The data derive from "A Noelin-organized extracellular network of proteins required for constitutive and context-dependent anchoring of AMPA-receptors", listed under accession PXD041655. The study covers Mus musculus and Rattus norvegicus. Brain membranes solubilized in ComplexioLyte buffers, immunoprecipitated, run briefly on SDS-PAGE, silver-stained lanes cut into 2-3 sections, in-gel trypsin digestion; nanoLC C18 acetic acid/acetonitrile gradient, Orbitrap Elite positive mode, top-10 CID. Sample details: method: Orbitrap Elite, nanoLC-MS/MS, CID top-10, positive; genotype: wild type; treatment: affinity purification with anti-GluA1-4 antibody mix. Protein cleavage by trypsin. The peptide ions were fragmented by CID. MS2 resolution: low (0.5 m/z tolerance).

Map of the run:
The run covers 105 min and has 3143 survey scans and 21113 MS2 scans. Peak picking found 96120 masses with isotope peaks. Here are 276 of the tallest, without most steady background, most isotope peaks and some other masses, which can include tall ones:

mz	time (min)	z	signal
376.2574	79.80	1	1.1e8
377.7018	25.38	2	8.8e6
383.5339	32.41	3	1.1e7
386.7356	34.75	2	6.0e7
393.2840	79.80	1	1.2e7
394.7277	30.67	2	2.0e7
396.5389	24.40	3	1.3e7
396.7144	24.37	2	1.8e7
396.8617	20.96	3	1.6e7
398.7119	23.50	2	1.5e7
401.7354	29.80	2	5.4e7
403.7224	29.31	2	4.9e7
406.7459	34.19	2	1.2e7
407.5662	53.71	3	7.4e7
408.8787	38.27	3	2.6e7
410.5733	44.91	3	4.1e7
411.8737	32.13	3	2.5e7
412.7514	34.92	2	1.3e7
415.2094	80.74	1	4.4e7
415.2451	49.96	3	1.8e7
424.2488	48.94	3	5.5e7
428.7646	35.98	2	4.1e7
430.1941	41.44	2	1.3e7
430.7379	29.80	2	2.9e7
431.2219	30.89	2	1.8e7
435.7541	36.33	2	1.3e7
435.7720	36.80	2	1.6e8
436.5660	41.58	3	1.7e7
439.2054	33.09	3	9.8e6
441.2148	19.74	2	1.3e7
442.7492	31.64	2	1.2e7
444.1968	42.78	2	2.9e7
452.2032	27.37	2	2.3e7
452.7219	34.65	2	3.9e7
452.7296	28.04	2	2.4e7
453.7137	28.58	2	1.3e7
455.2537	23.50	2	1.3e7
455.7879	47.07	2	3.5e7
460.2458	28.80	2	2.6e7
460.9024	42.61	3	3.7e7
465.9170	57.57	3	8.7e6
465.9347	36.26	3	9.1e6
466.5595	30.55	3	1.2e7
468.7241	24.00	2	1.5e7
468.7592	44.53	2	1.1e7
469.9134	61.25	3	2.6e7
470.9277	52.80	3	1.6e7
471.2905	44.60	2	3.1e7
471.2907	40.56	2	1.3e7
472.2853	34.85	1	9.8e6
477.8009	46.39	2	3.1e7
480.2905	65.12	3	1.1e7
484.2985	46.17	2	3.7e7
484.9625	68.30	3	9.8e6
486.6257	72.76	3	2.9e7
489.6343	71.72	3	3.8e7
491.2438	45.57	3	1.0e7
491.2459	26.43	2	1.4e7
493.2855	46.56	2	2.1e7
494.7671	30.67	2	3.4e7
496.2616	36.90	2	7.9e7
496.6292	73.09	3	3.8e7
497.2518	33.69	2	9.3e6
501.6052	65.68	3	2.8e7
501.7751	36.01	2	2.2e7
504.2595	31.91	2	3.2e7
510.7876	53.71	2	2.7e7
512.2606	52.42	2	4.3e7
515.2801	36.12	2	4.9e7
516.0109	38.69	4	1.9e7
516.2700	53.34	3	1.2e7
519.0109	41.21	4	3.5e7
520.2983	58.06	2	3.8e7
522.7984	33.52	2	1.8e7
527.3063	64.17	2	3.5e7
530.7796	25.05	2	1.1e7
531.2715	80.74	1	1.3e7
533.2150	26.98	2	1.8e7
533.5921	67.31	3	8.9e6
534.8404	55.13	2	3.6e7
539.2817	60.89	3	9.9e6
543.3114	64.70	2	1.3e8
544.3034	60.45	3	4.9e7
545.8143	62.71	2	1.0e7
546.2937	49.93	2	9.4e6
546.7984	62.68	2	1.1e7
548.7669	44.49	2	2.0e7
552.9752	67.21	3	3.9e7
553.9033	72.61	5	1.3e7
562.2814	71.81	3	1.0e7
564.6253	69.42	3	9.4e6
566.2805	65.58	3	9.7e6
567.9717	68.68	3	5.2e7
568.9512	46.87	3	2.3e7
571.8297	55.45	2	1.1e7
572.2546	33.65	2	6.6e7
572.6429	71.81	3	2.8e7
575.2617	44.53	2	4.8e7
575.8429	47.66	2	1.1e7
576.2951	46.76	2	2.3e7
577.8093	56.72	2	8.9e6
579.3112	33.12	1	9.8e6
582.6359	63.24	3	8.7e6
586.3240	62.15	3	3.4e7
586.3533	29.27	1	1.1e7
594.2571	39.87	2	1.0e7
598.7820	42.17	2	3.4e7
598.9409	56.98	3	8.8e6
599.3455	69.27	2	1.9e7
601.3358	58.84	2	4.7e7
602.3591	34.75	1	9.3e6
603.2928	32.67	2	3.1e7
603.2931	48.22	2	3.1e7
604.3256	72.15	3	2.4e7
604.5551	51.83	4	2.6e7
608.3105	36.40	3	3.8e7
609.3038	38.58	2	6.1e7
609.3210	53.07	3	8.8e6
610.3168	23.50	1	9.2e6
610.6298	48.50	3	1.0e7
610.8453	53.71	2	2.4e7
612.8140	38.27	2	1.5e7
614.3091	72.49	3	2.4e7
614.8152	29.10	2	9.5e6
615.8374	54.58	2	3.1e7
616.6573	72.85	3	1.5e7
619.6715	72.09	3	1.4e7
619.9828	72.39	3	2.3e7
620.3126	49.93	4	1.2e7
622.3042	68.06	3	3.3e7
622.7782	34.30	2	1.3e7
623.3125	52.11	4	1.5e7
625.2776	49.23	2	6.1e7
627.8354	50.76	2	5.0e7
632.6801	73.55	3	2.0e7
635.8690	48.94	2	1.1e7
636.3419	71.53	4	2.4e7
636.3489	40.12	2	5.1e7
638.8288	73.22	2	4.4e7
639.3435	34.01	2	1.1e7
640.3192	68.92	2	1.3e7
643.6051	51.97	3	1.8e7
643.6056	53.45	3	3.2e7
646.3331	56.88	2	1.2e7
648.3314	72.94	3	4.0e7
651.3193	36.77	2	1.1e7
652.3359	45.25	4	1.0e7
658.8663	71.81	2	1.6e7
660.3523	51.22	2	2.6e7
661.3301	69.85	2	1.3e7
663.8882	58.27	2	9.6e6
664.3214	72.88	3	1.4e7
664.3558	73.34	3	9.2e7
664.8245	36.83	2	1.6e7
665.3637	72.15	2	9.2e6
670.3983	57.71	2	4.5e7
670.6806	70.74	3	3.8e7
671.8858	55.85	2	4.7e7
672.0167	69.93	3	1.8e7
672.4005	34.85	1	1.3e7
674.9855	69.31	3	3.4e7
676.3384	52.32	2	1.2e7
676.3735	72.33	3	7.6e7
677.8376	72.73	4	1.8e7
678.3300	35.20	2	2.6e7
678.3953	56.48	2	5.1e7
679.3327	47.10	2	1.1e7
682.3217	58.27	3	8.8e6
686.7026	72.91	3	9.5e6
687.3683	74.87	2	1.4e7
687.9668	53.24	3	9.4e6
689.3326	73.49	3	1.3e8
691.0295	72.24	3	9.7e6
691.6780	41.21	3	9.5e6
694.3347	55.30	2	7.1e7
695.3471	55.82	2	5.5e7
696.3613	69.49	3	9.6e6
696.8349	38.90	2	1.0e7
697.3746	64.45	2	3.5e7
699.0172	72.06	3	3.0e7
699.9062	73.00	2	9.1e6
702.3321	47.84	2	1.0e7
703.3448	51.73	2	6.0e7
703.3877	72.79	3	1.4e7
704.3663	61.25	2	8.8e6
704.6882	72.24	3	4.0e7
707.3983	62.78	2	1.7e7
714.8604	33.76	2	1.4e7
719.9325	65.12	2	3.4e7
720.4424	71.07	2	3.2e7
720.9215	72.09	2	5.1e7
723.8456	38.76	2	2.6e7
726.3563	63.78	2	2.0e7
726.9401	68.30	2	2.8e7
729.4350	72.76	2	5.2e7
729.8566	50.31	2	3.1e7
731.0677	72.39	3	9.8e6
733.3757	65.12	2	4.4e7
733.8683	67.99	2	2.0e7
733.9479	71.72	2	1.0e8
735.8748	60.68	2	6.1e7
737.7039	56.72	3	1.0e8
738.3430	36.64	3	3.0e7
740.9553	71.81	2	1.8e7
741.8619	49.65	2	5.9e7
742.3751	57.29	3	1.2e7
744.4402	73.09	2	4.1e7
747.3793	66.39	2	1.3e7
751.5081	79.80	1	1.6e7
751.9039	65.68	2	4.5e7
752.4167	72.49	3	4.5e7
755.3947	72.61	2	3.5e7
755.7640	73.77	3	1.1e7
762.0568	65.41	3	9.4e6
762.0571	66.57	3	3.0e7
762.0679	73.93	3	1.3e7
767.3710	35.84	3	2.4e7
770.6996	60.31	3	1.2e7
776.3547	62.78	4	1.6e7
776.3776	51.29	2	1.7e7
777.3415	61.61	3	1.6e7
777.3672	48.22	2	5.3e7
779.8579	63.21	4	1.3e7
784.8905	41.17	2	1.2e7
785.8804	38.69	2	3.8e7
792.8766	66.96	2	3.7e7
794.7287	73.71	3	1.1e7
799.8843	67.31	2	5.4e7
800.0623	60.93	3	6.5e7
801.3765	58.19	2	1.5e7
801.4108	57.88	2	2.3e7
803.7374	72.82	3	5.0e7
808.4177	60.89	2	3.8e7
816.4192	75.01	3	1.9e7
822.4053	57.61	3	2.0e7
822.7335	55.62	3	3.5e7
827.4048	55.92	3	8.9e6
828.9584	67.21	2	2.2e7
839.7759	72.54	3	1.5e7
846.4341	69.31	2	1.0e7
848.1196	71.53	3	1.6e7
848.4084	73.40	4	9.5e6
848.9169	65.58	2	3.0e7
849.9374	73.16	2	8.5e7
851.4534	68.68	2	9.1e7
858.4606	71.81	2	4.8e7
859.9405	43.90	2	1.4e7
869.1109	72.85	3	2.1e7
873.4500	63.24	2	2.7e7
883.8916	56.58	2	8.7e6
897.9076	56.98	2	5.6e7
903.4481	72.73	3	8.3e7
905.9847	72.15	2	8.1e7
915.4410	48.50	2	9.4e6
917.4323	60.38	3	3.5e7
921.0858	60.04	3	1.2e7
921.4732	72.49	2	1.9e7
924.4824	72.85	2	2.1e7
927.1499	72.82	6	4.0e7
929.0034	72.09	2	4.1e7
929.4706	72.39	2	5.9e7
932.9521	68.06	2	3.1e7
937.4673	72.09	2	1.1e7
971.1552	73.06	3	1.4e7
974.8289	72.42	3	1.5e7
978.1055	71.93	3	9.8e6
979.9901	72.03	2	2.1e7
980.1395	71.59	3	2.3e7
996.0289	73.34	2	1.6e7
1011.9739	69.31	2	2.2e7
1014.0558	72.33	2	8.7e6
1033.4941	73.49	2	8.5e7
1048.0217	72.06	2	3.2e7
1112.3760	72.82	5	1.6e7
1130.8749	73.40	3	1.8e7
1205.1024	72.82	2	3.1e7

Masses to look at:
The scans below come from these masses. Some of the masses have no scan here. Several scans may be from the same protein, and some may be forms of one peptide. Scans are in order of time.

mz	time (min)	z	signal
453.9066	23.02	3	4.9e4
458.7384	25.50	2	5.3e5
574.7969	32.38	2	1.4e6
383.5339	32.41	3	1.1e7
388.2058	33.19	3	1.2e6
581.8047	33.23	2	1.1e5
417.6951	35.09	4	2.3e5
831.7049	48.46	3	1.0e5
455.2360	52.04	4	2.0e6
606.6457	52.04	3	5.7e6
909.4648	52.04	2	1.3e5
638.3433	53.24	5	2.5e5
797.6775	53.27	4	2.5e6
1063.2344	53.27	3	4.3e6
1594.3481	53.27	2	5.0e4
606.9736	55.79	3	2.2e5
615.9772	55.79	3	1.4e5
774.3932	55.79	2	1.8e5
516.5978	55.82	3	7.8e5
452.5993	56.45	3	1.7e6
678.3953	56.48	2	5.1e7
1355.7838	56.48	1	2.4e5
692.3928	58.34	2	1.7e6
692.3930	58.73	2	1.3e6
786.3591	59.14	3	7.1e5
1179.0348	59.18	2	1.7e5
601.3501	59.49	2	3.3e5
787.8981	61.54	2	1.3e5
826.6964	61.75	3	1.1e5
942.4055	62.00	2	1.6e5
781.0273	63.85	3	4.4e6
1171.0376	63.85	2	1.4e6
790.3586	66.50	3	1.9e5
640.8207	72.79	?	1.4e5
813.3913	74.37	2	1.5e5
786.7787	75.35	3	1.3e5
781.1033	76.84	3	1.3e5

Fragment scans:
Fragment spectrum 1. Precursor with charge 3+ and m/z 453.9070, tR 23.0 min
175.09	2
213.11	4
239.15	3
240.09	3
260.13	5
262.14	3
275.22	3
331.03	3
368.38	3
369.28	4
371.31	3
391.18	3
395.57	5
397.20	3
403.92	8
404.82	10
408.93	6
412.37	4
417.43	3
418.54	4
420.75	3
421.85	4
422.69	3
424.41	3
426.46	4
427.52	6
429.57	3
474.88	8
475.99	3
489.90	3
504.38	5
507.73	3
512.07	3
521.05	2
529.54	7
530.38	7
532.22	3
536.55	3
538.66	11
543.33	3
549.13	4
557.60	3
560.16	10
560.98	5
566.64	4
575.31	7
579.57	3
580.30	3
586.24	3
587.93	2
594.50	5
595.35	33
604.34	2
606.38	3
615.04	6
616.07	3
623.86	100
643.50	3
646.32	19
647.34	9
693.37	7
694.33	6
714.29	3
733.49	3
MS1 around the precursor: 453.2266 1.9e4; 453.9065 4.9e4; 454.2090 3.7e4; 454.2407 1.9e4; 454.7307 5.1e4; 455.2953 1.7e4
Best match: IGLQSQEEAEKK [99%]
Source protein: NHS-like protein 2 (Nhsl2, B1AXH1)
Annotated peaks:
623.86  y11^2
595.35  y10^2
538.66  y9^2
474.88  y8^2
412.37  b4
733.49  y6
275.22  y2
604.34  y5

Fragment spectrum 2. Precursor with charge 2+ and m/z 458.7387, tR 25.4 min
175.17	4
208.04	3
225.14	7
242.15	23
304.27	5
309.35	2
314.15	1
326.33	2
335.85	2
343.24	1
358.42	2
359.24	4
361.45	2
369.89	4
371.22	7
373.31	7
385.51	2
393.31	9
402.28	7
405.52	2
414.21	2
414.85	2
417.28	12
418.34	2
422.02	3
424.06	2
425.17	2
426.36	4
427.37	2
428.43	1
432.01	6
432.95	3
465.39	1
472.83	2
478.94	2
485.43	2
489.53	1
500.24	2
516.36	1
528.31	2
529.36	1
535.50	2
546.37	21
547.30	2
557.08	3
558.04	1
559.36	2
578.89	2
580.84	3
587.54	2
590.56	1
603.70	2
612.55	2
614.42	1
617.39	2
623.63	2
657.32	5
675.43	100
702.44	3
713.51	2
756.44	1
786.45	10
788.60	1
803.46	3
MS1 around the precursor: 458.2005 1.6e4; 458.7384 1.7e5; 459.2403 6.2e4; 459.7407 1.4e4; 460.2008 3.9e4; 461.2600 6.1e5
Best match: LQEELER [90%]
Source protein: Protein bassoon (Bsn, O88737) (or a close relative)
Annotated peaks:
675.43  y5
242.15  b2
546.37  y4
417.28  y3
786.45  y6-NH3
393.31  y6-H2O^2
225.14  b2-NH3
371.22  b3
402.28  y6^2
304.27  y2
657.32  y5-H2O
175.17  y1
803.46  y6
418.34  y3+i
547.30  y4+i

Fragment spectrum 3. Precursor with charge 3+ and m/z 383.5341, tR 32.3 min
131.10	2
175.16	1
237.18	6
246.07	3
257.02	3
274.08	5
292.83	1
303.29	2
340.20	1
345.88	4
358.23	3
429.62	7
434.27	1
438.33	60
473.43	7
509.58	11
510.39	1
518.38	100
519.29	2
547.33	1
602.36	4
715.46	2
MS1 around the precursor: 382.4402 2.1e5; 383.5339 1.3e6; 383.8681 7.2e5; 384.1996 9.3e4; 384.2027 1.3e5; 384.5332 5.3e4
Best match: IC(+57.02)C(+57.02)LEGLKR [99%]
Source protein: Voltage-dependent calcium channel gamma-8 subunit (Cacng8, Q8VHW2)
Annotated peaks:
518.38  y8^2
438.33  y7^2
509.58  y8-H2O^2
473.43  y4
237.18  y4^2
602.36  y5
345.88  y8^3
303.29  y2
715.46  y6
175.16  y1
547.33  b4

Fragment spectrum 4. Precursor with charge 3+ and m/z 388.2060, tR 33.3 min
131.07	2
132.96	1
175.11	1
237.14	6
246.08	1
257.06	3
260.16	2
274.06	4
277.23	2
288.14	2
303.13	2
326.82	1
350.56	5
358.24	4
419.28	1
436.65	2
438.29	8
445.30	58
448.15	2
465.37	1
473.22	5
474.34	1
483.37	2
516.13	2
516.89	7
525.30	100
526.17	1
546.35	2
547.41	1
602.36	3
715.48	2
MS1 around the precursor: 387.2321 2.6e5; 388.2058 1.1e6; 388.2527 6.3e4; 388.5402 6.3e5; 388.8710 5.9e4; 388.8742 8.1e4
Against scan 3, this peptide measures about 14.02 Da heavier. The peaks in common include that scan's y4, y4^2 and y5. Shifted by that mass, divided by the ion's charge: scan 3's y7^2 to 445.30, y8^2 to 525.30, y8^3 to 350.56.
Best match: IC(+57.02)C(+71.04)LEGLKR [90%]
Source protein: Voltage-dependent calcium channel gamma-8 subunit (Cacng8, Q8VHW2)
Annotated peaks:
525.30  y8^2
445.30  y7^2
237.14  y4^2
473.22  y4
350.56  y8^3
274.06  b2
358.24  y6^2
602.36  y5
257.06  b2-NH3
516.13  y8-H2O^2
448.15  b3
474.34  y4+i

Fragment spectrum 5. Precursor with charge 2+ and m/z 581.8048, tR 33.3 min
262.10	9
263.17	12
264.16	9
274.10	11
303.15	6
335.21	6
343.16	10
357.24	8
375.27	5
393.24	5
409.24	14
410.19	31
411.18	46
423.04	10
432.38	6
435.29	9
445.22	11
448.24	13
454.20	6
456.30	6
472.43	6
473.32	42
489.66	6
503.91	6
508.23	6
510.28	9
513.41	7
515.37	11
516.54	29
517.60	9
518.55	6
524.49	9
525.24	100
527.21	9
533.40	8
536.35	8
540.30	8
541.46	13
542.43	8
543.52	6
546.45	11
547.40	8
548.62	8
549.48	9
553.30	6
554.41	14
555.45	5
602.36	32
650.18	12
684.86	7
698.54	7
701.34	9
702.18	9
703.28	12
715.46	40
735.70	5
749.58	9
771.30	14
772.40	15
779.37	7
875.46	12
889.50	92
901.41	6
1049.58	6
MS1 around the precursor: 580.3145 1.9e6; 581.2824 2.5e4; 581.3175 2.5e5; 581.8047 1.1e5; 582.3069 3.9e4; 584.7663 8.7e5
Same neutral mass as scan 4, in a different charge state and at about the same time. The peaks in common include scan 4's b2, b3, y4, y5, y7^2 and y8^2.
Best match: IC(+57.02)C(+71.04)LEGLKR [90%]
Source protein: Voltage-dependent calcium channel gamma-8 subunit (Cacng8, Q8VHW2)
Annotated peaks:
525.24  y8^2
889.50  y7
473.32  y4
715.46  y6
602.36  y5
448.24  b3
445.22  y7^2
274.10  b2
1049.58  y8
456.30  y4-NH3
303.15  y2

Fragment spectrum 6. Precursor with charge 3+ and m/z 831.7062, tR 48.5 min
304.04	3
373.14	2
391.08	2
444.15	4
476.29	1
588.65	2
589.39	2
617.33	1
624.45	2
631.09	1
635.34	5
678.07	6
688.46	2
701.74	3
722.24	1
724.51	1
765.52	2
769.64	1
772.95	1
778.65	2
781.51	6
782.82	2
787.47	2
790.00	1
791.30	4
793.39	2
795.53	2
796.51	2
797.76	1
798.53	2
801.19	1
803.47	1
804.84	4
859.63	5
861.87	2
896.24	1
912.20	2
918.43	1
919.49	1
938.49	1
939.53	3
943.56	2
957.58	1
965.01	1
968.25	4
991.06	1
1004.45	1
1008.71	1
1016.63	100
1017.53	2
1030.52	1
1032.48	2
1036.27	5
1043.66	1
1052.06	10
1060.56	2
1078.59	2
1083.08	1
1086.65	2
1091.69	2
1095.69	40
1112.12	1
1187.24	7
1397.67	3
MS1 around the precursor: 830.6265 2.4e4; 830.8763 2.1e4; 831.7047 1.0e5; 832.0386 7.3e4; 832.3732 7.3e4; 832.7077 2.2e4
Best match: C(+71.04)ESAPGC(+57.02)GVWQRPMIDNPNYK [75%]
Source protein: Calnexin (Canx, P35564), if the peptide is right
Annotated peaks:
1016.63  y17^2
1095.69  y19^2
1052.06  y18^2
781.51  y12^2
678.07  y17^3
635.34  y5
859.63  y14^2
444.15  b4-H2O
968.25  y16^2
939.53  y15^2
304.04  b2
391.08  b3
373.14  b3-H2O
624.45  y10^2
1091.69  y9

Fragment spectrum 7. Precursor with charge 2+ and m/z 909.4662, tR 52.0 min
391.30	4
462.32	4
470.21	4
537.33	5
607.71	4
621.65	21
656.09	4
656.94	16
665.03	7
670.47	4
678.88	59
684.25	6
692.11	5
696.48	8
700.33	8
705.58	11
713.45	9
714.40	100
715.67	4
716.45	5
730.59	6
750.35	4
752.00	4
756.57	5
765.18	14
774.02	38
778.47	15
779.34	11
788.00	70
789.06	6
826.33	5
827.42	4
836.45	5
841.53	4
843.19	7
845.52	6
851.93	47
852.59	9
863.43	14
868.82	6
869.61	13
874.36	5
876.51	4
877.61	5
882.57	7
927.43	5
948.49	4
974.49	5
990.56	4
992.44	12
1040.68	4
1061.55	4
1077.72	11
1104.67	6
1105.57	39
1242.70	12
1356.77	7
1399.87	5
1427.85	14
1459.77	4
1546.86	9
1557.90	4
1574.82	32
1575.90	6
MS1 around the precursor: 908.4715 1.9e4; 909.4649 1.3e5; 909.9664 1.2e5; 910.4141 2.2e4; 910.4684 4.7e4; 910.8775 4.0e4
Best match: DRGSSAGFLTLHNAFPK [99%]
Source protein: Voltage-dependent calcium channel gamma-8 subunit (Cacng8, Q8VHW2)
Annotated peaks:
714.40  b14^2
788.00  b15^2
678.88  b13^2
851.93  y16^2
1105.57  b11
774.02  y15^2
1574.82  b15
778.47  b8
765.18  y15-H2O^2
863.43  a9
1427.85  b14
1242.70  b12
992.44  b10
705.58  b14-H2O^2
1077.72  a11
1546.86  y15
713.45  y6
696.48  y6-NH3
1356.77  b13
1575.90  b15+i
974.49  b10-H2O
1399.87  a14
1557.90  b15-NH3
462.32  y4
391.30  y3
1040.68  y9

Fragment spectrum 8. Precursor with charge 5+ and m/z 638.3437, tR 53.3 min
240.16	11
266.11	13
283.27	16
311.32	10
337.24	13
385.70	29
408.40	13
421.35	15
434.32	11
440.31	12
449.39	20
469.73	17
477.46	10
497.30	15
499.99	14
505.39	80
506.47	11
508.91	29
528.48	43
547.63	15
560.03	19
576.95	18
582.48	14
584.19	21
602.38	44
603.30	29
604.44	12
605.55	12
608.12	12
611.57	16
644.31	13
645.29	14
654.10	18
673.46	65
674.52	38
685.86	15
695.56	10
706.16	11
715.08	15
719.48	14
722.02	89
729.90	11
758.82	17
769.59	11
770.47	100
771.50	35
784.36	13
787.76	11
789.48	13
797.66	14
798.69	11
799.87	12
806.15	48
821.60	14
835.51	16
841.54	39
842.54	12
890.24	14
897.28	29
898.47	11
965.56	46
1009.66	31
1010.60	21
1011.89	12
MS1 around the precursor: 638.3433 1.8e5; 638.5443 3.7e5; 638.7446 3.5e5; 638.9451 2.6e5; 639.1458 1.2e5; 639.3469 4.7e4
Best match: EAASGVTVTVTGPPAAPAPAPAPPAPAAPAPGTLSK [90%]
Source protein: Voltage-dependent calcium channel gamma-8 subunit (Cacng8, Q8VHW2)
Annotated peaks:
770.47  y8
722.02  y16^2
505.39  y5
673.46  y7
806.15  y18^2
602.38  y6
841.54  y9
771.50  y8+i
1009.66  y11
1010.60  y11+i
421.35  y9^2
497.30  b6-H2O
890.24  y20^2
789.48  b18^2
842.54  y9+i
506.47  y5+i

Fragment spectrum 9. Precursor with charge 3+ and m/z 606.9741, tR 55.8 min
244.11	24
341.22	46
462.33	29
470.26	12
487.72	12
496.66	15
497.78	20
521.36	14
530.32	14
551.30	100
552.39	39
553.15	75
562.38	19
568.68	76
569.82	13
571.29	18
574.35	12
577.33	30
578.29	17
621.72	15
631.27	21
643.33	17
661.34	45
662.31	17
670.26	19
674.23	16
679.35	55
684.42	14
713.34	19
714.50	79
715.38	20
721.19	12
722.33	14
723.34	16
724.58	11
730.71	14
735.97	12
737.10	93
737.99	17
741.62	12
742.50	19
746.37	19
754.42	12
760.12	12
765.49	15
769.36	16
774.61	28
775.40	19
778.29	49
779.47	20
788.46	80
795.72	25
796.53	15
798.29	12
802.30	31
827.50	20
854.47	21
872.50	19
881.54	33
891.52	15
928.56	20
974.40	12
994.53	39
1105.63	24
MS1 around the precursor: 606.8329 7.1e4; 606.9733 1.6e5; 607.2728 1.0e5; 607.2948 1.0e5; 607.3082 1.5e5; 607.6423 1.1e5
Relative to scan 7, this peptide measures about 0.98 Da heavier. Recurring here: that scan's b8, b11, b13^2, b15^2 and y4.
Best match: DRGSSAGFLTLHN(+0.98)AFPK [99%]
Source protein: Voltage-dependent calcium channel gamma-8 subunit (Cacng8, Q8VHW2)
Annotated peaks:
788.46  b15^2
714.50  y6
568.68  y16^3
553.15  b11^2
679.35  b13^2
778.29  b8
577.33  y5
462.33  y4
774.61  y15^2
244.11  y2 or a2
1105.63  b11
631.27  b7
779.47  b8+i
715.38  y6+i
827.50  y7
928.56  y8
746.37  y14^2
891.52  b9
521.36  y9^2
574.35  b6
487.72  b10-H2O^2

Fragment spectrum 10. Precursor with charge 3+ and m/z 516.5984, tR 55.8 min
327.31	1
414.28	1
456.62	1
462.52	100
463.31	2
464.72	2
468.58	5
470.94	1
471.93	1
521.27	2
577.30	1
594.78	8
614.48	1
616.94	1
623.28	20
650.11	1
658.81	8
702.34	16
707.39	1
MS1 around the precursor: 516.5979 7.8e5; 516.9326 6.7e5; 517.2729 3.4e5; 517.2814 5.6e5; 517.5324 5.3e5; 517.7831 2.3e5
Best match: GSSAGFLTLHN(+0.98)AFPK [75%]
Source protein: Voltage-dependent calcium channel gamma-8 subunit (Cacng8, Q8VHW2), if the peptide is right
Annotated peaks:
462.52  y4
623.28  y11^2
702.34  y13^2
658.81  y12^2
594.78  y10^2
468.58  y13^3
464.72  y8^2
521.27  y9^2

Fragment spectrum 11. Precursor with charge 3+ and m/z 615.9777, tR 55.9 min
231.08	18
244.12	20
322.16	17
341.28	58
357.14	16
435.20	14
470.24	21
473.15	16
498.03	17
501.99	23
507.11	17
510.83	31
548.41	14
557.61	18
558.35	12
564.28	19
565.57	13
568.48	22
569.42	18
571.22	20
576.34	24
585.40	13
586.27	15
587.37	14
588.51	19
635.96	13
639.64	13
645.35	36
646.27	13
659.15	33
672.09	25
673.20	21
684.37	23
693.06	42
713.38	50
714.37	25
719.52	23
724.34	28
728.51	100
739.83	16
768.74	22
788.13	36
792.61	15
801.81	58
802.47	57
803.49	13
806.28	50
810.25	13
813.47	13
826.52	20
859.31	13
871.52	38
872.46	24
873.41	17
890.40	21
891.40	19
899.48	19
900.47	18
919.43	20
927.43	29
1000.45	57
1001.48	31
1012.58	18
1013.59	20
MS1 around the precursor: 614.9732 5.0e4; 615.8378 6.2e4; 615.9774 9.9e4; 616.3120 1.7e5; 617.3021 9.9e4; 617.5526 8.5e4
Best match: DRGS(+27.99)SAGFLTLHNAFPK [40%] or DRGSS(+27.99)AGFLTLHNAFPK [40%]
These differ only in where the modification sits.
Source protein: Voltage-dependent calcium channel gamma-8 subunit (Cacng8, Q8VHW2), if the peptide is right
Annotated peaks (first sequence):
728.51  b14^2
801.81  b15^2
806.28  b8
713.38  y6
693.06  b13^2
788.13  y15^2
659.15  b7
510.83  b10^2
927.43  y8
714.37  y6+i
576.34  y5
244.12  y2
826.52  y7
919.43  b9
635.96  b12^2
558.35  b11-H2O^2 or y5-H2O

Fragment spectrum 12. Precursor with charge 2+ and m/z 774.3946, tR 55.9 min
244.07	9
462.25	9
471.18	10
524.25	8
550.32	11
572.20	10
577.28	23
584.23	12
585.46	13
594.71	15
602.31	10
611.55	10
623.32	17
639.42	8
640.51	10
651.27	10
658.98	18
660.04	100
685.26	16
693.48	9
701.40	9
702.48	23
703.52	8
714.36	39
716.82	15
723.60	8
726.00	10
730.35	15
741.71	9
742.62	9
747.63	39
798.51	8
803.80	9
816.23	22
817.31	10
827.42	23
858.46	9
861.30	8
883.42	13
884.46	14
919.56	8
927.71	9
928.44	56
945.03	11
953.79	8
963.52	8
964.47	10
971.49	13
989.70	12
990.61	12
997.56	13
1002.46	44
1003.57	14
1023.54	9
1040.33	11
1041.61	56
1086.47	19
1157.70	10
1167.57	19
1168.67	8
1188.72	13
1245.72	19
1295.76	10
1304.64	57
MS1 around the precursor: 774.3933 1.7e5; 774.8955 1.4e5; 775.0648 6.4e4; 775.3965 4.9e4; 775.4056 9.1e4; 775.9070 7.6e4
Compared with scan 9, the neutral mass is about 271.13 Da lighter. Shared peaks include that scan's y4, y5, y6, y7 and y8.
Best match: GSSAGFLTLHN(+0.98)AFPK [99%]
Source protein: Voltage-dependent calcium channel gamma-8 subunit (Cacng8, Q8VHW2)
Annotated peaks:
1304.64  b13
928.44  y8
1041.61  y9
714.36  y6
702.48  y13^2
577.28  y5
827.42  y7
1086.47  b11
1245.72  y11
658.98  y12^2
623.32  y11^2
971.49  b10
1188.72  y10
602.31  b7-H2O
462.25  y4
244.07  y2
1023.54  y9-H2O

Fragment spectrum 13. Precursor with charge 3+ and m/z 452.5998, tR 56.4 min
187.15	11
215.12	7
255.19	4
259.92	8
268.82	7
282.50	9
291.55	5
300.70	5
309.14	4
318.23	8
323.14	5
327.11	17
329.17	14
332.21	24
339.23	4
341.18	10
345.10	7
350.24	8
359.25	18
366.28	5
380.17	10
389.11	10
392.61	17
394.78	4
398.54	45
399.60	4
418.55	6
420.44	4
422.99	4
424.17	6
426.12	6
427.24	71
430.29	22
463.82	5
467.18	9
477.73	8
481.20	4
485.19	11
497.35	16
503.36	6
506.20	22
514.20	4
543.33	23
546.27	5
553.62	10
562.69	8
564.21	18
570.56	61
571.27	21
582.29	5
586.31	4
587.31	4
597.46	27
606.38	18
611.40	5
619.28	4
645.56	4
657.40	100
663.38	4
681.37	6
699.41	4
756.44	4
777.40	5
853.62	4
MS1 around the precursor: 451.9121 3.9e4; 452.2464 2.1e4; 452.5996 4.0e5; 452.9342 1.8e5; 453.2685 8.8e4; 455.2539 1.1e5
Best match: GSSLGTPVNLAVLK [99%]
Source protein: Isoform Flip of Glutamate receptor 2 (Gria2, P19491-2, Rattus norvegicus)
Annotated peaks:
657.40  y6
427.24  y8^2
398.54  b9-H2O^2
543.33  y5
430.29  y4
506.20  y10^2
359.25  y3
606.38  y12^2
327.11  b4-H2O
497.35  y10-H2O^2
329.17  y6^2
485.19  b6-H2O
341.18  y3-H2O or b8-H2O^2
345.10  b4
503.36  b6
756.44  y7
853.62  y8
699.41  b8

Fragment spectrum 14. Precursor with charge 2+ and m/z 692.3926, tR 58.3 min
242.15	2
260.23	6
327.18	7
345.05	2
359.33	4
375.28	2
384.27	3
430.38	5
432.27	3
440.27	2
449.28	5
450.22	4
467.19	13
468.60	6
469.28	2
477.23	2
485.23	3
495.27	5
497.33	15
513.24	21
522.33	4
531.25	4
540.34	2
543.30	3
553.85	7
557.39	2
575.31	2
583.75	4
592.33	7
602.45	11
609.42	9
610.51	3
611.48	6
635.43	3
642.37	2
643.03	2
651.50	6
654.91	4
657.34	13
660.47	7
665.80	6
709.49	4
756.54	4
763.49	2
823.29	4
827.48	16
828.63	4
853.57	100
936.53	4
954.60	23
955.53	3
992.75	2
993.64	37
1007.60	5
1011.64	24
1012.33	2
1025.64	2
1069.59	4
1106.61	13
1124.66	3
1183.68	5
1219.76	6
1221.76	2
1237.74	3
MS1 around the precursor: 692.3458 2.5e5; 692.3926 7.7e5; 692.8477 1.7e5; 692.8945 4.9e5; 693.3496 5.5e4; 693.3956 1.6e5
Best match: GSSLGT(+27.99)PVNLAVLK [35%] or GSS(+27.99)LGTPVNLAVLK [20%] or (+27.99)-GSSLGTPVNLAVLK [15%] or GS(+27.99)SLGTPVNLAVLK [15%]
These differ only in where the modification sits.
Source protein: Isoform Flip of Glutamate receptor 2 (Gria2, P19491-2, Rattus norvegicus)
Annotated peaks (first sequence):
853.57  y8
954.60  b10
513.24  b6-H2O
1106.61  b12-H2O
657.34  y6
327.18  b4-H2O
260.23  y2
1219.76  b13-H2O
430.38  y4
1007.60  b11-H2O
709.49  b8-H2O
531.25  b6
936.53  b10-H2O
359.33  y3
756.54  y7
1124.66  b12
384.27  b5-H2O
543.30  y5
1237.74  b13
955.53  b10+i
1025.64  b11
242.15  y2-H2O
345.05  b4
1221.76  y12-H2O

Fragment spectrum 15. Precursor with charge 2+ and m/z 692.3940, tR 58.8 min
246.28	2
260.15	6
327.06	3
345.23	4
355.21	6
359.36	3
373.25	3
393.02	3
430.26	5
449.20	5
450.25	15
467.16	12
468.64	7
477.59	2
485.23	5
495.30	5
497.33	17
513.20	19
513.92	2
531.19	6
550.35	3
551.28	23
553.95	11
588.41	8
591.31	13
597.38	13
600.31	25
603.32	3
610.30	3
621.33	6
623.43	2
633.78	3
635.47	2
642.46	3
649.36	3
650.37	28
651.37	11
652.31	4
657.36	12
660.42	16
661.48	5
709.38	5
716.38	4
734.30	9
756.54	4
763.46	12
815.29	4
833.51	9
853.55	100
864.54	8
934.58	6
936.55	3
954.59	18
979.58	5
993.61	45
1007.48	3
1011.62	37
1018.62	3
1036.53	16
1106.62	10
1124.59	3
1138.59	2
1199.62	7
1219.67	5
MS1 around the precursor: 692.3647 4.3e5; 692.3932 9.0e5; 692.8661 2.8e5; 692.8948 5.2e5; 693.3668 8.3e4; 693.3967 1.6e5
Best match: GS(+27.99)SLGTPVNLAVLK [30%] or GSS(+27.99)LGTPVNLAVLK [30%] or (+27.99)-GSSLGTPVNLAVLK [20%]
These differ only in where the modification sits.
Source protein: Isoform Flip of Glutamate receptor 2 (Gria2, P19491-2, Rattus norvegicus), if the peptide is right
Annotated peaks (first sequence):
853.55  y8
993.61  y10-H2O
1011.62  y10
600.31  a7
513.20  b6-H2O
954.59  y9
497.33  y10-H2O^2
597.38  y12-H2O^2
657.36  y6
553.95  y11-H2O^2
1106.62  b12-H2O
355.21  b4-H2O
531.19  b6
1219.67  b13-H2O
709.38  b8-H2O
756.54  y7
345.23  a4
1007.48  b11-H2O
373.25  b4
1124.59  b12
359.36  y3
610.30  b7-H2O

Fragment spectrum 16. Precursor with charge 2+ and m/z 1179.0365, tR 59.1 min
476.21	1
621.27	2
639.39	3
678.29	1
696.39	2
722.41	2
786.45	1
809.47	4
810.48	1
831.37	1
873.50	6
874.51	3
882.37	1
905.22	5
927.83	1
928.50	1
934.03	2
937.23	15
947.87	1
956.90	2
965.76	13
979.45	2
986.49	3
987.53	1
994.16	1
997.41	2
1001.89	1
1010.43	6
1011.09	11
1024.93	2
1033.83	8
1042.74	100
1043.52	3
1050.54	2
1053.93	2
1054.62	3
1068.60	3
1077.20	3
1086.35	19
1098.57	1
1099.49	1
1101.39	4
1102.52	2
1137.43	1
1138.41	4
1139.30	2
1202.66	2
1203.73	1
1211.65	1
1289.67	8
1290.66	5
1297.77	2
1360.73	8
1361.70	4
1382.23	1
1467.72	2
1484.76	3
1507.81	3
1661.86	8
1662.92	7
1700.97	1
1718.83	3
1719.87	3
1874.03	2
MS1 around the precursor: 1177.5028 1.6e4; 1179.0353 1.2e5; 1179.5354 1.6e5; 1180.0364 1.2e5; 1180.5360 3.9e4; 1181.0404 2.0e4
Best match: DASPGGPGGPGFASTDISM(+15.99)YTLSR [99%]
Source protein: Voltage-dependent calcium channel gamma-8 subunit (Cacng8, Q8VHW2)
Annotated peaks:
1042.74  y21^2
1086.35  y22^2
937.23  y18^2
965.76  y19^2
1661.86  y15
1033.83  y21-H2O^2
1289.67  y11
1360.73  y12
1662.92  y15+i
873.50  y7
1290.66  y11+i
1361.70  y12+i
986.49  y8
874.51  y7+i
1507.81  y13
1068.60  b13
1077.20  y22-H2O^2
1484.76  b17
979.45  b12-H2O
1202.66  y10
1467.72  b17-NH3
696.39  b9
1050.54  b13-H2O
786.45  y6
1203.73  y10+i
987.53  y8+i

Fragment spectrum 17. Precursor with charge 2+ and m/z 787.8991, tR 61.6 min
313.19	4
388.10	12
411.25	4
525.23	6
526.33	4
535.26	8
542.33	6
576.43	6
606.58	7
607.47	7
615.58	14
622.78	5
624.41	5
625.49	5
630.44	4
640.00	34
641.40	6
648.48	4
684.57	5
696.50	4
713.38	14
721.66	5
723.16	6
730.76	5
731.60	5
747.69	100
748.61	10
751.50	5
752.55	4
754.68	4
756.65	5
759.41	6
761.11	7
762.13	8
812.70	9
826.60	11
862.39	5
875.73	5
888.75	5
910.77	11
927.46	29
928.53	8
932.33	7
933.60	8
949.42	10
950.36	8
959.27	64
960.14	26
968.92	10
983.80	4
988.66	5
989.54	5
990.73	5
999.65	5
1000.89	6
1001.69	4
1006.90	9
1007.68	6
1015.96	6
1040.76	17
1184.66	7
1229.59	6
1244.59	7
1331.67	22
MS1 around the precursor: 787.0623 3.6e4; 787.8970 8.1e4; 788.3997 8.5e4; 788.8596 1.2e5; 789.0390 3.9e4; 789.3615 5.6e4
Best match: GS(+27.99)SAGFLTLHNAFPK [45%] or GSS(+27.99)AGFLTLHNAFPK [40%]
These differ only in where the modification sits.
Source protein: Voltage-dependent calcium channel gamma-8 subunit (Cacng8, Q8VHW2)
Annotated peaks (first sequence):
927.46  y8
1331.67  b13
1040.76  y9
713.38  y6
388.10  b5
826.60  y7
928.53  y8+i
535.26  b6
1244.59  y11
1184.66  b12
576.43  y5
759.41  y14^2
862.39  b9
999.65  b10
313.19  b4-H2O
696.50  y6-NH3
630.44  b7-H2O
648.48  b7

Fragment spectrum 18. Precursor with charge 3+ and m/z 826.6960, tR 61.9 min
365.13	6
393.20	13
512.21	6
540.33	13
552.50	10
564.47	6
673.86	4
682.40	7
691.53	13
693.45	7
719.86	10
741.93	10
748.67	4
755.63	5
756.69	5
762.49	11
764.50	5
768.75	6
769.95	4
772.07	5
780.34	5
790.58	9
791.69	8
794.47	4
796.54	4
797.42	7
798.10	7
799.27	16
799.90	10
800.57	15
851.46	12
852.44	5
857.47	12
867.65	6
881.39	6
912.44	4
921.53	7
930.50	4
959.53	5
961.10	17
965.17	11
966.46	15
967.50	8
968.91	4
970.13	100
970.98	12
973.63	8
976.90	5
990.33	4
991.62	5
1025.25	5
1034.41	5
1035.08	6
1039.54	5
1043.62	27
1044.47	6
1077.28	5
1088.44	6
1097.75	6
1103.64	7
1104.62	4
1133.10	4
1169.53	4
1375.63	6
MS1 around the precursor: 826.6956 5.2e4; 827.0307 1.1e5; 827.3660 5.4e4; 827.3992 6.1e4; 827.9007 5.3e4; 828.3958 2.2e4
Best match: (+27.99)-INHFPEDTDYDHDSAEYLLR [85%]
Source protein: Voltage-dependent calcium channel gamma-8 subunit (Cacng8, Q8VHW2)
Annotated peaks:
970.13  y16^2
1043.62  y17^2
961.10  y16-H2O^2
799.27  y13^2
966.46  y8
691.53  y11^2
540.33  b4
393.20  b3
851.46  y7
741.93  y18^3
552.50  y9^2
790.58  y13-H2O^2
967.50  y8+i
1103.64  y9
921.53  y15^2
693.45  y5
1375.63  b11
365.13  a3
881.39  b7
564.47  y4
1039.54  b17^2
764.50  y6
852.44  y7+i
1104.62  y9+i

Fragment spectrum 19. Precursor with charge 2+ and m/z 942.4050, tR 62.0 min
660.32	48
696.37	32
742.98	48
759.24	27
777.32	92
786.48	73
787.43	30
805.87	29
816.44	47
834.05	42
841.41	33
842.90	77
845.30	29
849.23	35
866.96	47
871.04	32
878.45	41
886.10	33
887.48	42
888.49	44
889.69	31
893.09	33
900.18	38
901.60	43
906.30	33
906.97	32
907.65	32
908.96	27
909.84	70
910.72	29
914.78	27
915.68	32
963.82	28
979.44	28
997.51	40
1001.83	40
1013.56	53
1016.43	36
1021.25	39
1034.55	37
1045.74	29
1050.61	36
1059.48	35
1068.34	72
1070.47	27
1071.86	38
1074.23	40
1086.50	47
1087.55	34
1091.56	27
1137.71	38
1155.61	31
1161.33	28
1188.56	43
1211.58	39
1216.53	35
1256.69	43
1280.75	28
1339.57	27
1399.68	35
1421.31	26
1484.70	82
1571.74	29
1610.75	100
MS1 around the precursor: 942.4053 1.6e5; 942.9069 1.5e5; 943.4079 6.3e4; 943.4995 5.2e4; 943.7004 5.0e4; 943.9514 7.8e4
Relative to scan 16, the neutral mass is about 473.26 Da lighter. Shared peaks include scan 16's b9 and b17. Shifted by that mass: scan 16's y11 to 816.44 (y7 here), y12 to 887.48 (y8 here), y13 to 1034.55 (y9 here), y15 to 1188.56 (y11 here).
Best match: DASPGGPGGPGFASTDISMY [99%]
Source protein: Voltage-dependent calcium channel gamma-8 subunit (Cacng8, Q8VHW2)
Annotated peaks:
1610.75  y17
1484.70  b17
816.44  y7
1188.56  y11
1256.69  b15
887.48  y8
997.51  b12
1034.55  y9
1399.68  y14
696.37  b9
1155.61  b14
1571.74  b18
979.44  b12-H2O
1091.56  y10

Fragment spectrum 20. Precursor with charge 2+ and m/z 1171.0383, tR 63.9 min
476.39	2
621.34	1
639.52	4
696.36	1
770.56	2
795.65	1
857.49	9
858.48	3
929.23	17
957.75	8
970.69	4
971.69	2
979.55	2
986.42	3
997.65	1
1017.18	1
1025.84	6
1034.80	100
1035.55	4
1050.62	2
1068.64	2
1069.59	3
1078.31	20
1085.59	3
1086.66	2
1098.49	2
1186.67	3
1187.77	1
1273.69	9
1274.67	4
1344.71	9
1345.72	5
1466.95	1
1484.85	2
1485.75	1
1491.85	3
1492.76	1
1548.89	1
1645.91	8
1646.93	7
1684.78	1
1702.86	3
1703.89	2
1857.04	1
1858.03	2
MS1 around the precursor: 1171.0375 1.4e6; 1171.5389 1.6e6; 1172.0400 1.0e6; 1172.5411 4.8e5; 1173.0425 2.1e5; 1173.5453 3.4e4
Relative to scan 16, the neutral mass is about 16.00 Da lighter. Recurring here: scan 16's b9 and b17. Moved by the same mass: that scan's y6 to 770.56, y7 to 857.49, y8 to 970.69, y10 to 1186.67, y11 to 1273.69.
Best match: DASPGGPGGPGFASTDISMYTLSR [99%]
Source protein: Voltage-dependent calcium channel gamma-8 subunit (Cacng8, Q8VHW2)
Annotated peaks:
1034.80  y21^2
1078.31  y22^2
929.23  y18^2
1344.71  y12
1273.69  y11
857.49  y7
957.75  y19^2
1645.91  y15
1646.93  y15+i
1025.84  y21-H2O^2
1345.72  y12+i
1274.67  y11+i
970.69  y8
858.48  y7+i
1085.59  y9
1186.67  y10
1491.85  y13
476.39  y4
979.55  b12-H2O
1484.85  b17
971.69  y8+i
1050.62  b13-H2O
770.56  y6
1086.66  y9+i
1492.76  y13+i
621.34  b8-H2O
696.36  b9
1187.77  y10+i
1485.75  b17+i

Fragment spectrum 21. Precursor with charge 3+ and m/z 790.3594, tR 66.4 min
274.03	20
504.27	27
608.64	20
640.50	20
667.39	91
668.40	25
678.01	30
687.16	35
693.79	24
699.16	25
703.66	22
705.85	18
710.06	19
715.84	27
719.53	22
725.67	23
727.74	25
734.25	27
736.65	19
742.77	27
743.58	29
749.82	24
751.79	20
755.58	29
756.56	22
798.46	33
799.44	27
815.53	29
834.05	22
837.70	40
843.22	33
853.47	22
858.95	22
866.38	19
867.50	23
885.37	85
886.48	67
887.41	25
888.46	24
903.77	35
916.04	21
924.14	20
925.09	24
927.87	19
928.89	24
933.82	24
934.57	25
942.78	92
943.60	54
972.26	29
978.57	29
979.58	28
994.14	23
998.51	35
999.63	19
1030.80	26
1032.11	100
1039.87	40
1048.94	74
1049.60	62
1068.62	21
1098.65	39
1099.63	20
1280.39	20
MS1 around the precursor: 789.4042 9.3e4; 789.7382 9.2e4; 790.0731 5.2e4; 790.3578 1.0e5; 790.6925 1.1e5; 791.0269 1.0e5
Against scan 20, the neutral mass is about 27.99 Da heavier. Moved by the same mass, divided by the ion's charge: that scan's y4 to 504.27, y6 to 798.46, y7 to 885.37, y8 to 998.51, y18^2 to 942.78.
Best match: DASPGGPGGPGFASTDISMYTLS(+27.99)R [55%] or DASPGGPGGPGFASTDISMYT(+27.99)LSR [35%]
These differ only in where the modification sits.
Source protein: Voltage-dependent calcium channel gamma-8 subunit (Cacng8, Q8VHW2)
Annotated peaks (first sequence):
942.78  y18^2
667.39  y5
885.37  y7
1048.94  y21^2
837.70  y15^2
998.51  y8
687.16  y12^2
798.46  y6
843.22  b19-H2O^2
504.27  y4
742.77  b17^2
668.40  y5+i
933.82  b20^2 or y18-H2O^2
867.50  y7-H2O
1068.62  b13
274.03  b3
999.63  y8+i
866.38  y16^2

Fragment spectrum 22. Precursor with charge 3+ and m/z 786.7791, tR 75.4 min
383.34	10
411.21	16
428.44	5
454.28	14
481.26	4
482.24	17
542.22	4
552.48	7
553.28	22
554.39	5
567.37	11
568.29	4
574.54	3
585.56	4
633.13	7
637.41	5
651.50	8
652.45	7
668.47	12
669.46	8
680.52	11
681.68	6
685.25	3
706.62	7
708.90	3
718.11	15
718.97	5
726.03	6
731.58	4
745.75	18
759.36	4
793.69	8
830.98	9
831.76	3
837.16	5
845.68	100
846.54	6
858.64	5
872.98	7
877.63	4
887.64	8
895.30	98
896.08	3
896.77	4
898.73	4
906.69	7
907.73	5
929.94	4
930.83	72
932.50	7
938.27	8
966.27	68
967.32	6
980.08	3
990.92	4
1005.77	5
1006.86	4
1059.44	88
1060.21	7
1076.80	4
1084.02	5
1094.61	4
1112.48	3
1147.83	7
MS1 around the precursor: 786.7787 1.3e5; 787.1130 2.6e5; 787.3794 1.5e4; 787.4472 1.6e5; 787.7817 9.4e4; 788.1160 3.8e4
Best match: QLWAAVEAQDVAAVLLLLAHAR [99%]
Source protein: Arf-GAP with GTPase, ANK repeat and PH domain-containing protein 2 (Agap2, Q3UHD9)
Annotated peaks:
845.68  y16^2
895.30  y17^2
1059.44  y20^2
930.83  y18^2
966.27  y19^2
553.28  b5-NH3
745.75  y14^2
482.24  b4-NH3
411.21  b3-NH3
718.11  b14-H2O^2
454.28  y4
668.47  b13-H2O^2
567.37  y5
680.52  y6
383.34  y3
830.98  b16-H2O^2
651.50  b6-H2O
793.69  y7
887.64  b17-H2O^2
1147.83  y11
906.69  y8
907.73  y8+i
1005.77  y9
428.44  b3
554.39  b5-NH3+i
1076.80  y10
568.29  y5+i
1094.61  b10-H2O
1006.86  y9+i
574.54  y11^2

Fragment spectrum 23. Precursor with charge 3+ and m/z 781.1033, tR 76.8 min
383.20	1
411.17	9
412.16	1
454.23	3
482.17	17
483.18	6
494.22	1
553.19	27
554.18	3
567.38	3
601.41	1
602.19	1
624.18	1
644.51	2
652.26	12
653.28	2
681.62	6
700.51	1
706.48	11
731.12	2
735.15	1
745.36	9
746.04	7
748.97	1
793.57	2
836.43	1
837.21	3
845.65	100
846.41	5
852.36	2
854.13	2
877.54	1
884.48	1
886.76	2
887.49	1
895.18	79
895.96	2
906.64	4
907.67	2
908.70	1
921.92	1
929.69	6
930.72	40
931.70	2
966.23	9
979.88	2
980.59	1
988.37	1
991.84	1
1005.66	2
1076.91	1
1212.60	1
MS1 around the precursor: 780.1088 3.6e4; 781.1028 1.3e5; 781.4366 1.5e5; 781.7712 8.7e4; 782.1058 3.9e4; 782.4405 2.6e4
Relative to scan 22, this peptide measures about 17.03 Da lighter. Recurring here: that scan's y5, y8, y14^2, y16^2, y17^2, y18^2 and y19^2. Shifted by that mass: that scan's b3 to 411.17.
Best match: (-17.03)-QLWAAVEAQDVAAVLLLLAHAR [99%]
Source protein: Arf-GAP with GTPase, ANK repeat and PH domain-containing protein 2 (Agap2, Q3UHD9)
Annotated peaks:
845.65  y16^2
895.18  y17^2
930.72  y18^2
553.19  b5
482.17  b4
652.26  b6
706.48  y20^3
966.23  y19^2
745.36  y14^2
411.17  b3
681.62  y13^2
483.18  b4+i
906.64  y8
554.18  b5+i
567.38  y5
653.28  b6+i
644.51  y19^3
907.67  y8+i
412.16  b3+i

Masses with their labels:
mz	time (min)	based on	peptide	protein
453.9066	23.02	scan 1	IGLQSQEEAEKK	Nhsl2
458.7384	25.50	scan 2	LQEELER	Bsn (or a close relative)
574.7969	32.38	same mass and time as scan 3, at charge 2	IC(+57.02)C(+57.02)LEGLKR	Cacng8
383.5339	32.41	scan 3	IC(+57.02)C(+57.02)LEGLKR	Cacng8
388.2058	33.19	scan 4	IC(+57.02)C(+71.04)LEGLKR	Cacng8
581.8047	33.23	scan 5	IC(+57.02)C(+71.04)LEGLKR	Cacng8
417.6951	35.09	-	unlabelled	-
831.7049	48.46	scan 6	C(+71.04)ESAPGC(+57.02)GVWQRPMIDNPNYK (uncertain)	Canx, if the peptide is right
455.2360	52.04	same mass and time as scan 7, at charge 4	DRGSSAGFLTLHNAFPK	Cacng8
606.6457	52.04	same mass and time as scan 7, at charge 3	DRGSSAGFLTLHNAFPK	Cacng8
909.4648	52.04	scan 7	DRGSSAGFLTLHNAFPK	Cacng8
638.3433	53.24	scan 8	EAASGVTVTVTGPPAAPAPAPAPPAPAAPAPGTLSK	Cacng8
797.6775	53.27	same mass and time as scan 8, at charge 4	EAASGVTVTVTGPPAAPAPAPAPPAPAAPAPGTLSK	Cacng8
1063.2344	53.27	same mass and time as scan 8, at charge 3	EAASGVTVTVTGPPAAPAPAPAPPAPAAPAPGTLSK	Cacng8
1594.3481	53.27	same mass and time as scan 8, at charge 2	EAASGVTVTVTGPPAAPAPAPAPPAPAAPAPGTLSK	Cacng8
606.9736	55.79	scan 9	DRGSSAGFLTLHN(+0.98)AFPK	Cacng8
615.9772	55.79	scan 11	DRGS(+27.99)SAGFLTLHNAFPK (only a guess)	Cacng8, if the peptide is right
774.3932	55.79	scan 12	GSSAGFLTLHN(+0.98)AFPK	Cacng8
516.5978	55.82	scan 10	GSSAGFLTLHN(+0.98)AFPK (uncertain)	Cacng8, if the peptide is right
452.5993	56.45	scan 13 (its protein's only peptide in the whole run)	GSSLGTPVNLAVLK	Gria2 (rests on one peptide)
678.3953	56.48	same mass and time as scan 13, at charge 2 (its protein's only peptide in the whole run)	GSSLGTPVNLAVLK	Gria2 (rests on one peptide)
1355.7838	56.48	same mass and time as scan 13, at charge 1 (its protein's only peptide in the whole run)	GSSLGTPVNLAVLK	Gria2 (rests on one peptide)
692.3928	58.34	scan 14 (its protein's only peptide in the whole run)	GSSLGT(+27.99)PVNLAVLK (site uncertain)	Gria2 (rests on one peptide)
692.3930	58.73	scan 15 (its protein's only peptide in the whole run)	GS(+27.99)SLGTPVNLAVLK (only a guess)	Gria2, if the peptide is right (rests on one peptide)
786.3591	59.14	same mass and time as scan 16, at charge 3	DASPGGPGGPGFASTDISM(+15.99)YTLSR	Cacng8
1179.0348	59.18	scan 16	DASPGGPGGPGFASTDISM(+15.99)YTLSR	Cacng8
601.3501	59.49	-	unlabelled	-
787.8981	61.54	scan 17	GS(+27.99)SAGFLTLHNAFPK (site uncertain)	Cacng8
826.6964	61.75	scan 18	(+27.99)-INHFPEDTDYDHDSAEYLLR	Cacng8
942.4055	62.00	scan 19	DASPGGPGGPGFASTDISMY	Cacng8
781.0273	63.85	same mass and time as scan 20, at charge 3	DASPGGPGGPGFASTDISMYTLSR	Cacng8
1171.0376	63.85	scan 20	DASPGGPGGPGFASTDISMYTLSR	Cacng8
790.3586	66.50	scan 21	DASPGGPGGPGFASTDISMYTLS(+27.99)R (site uncertain)	Cacng8
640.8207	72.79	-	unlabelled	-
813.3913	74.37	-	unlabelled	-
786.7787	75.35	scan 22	QLWAAVEAQDVAAVLLLLAHAR	Agap2
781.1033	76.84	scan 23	(-17.03)-QLWAAVEAQDVAAVLLLLAHAR	Agap2

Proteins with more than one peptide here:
- Scans 3, 4, 5, 7, 8, 9, 12, 16, 17, 18, 19, 20 and 21: 7 peptides of Voltage-dependent calcium channel gamma-8 subunit (Cacng8, Q8VHW2). These scans cover residues 89-97, 103-122, 288-311 and 354-406 of its 423 residues. Scans 10 and 11 may belong here too.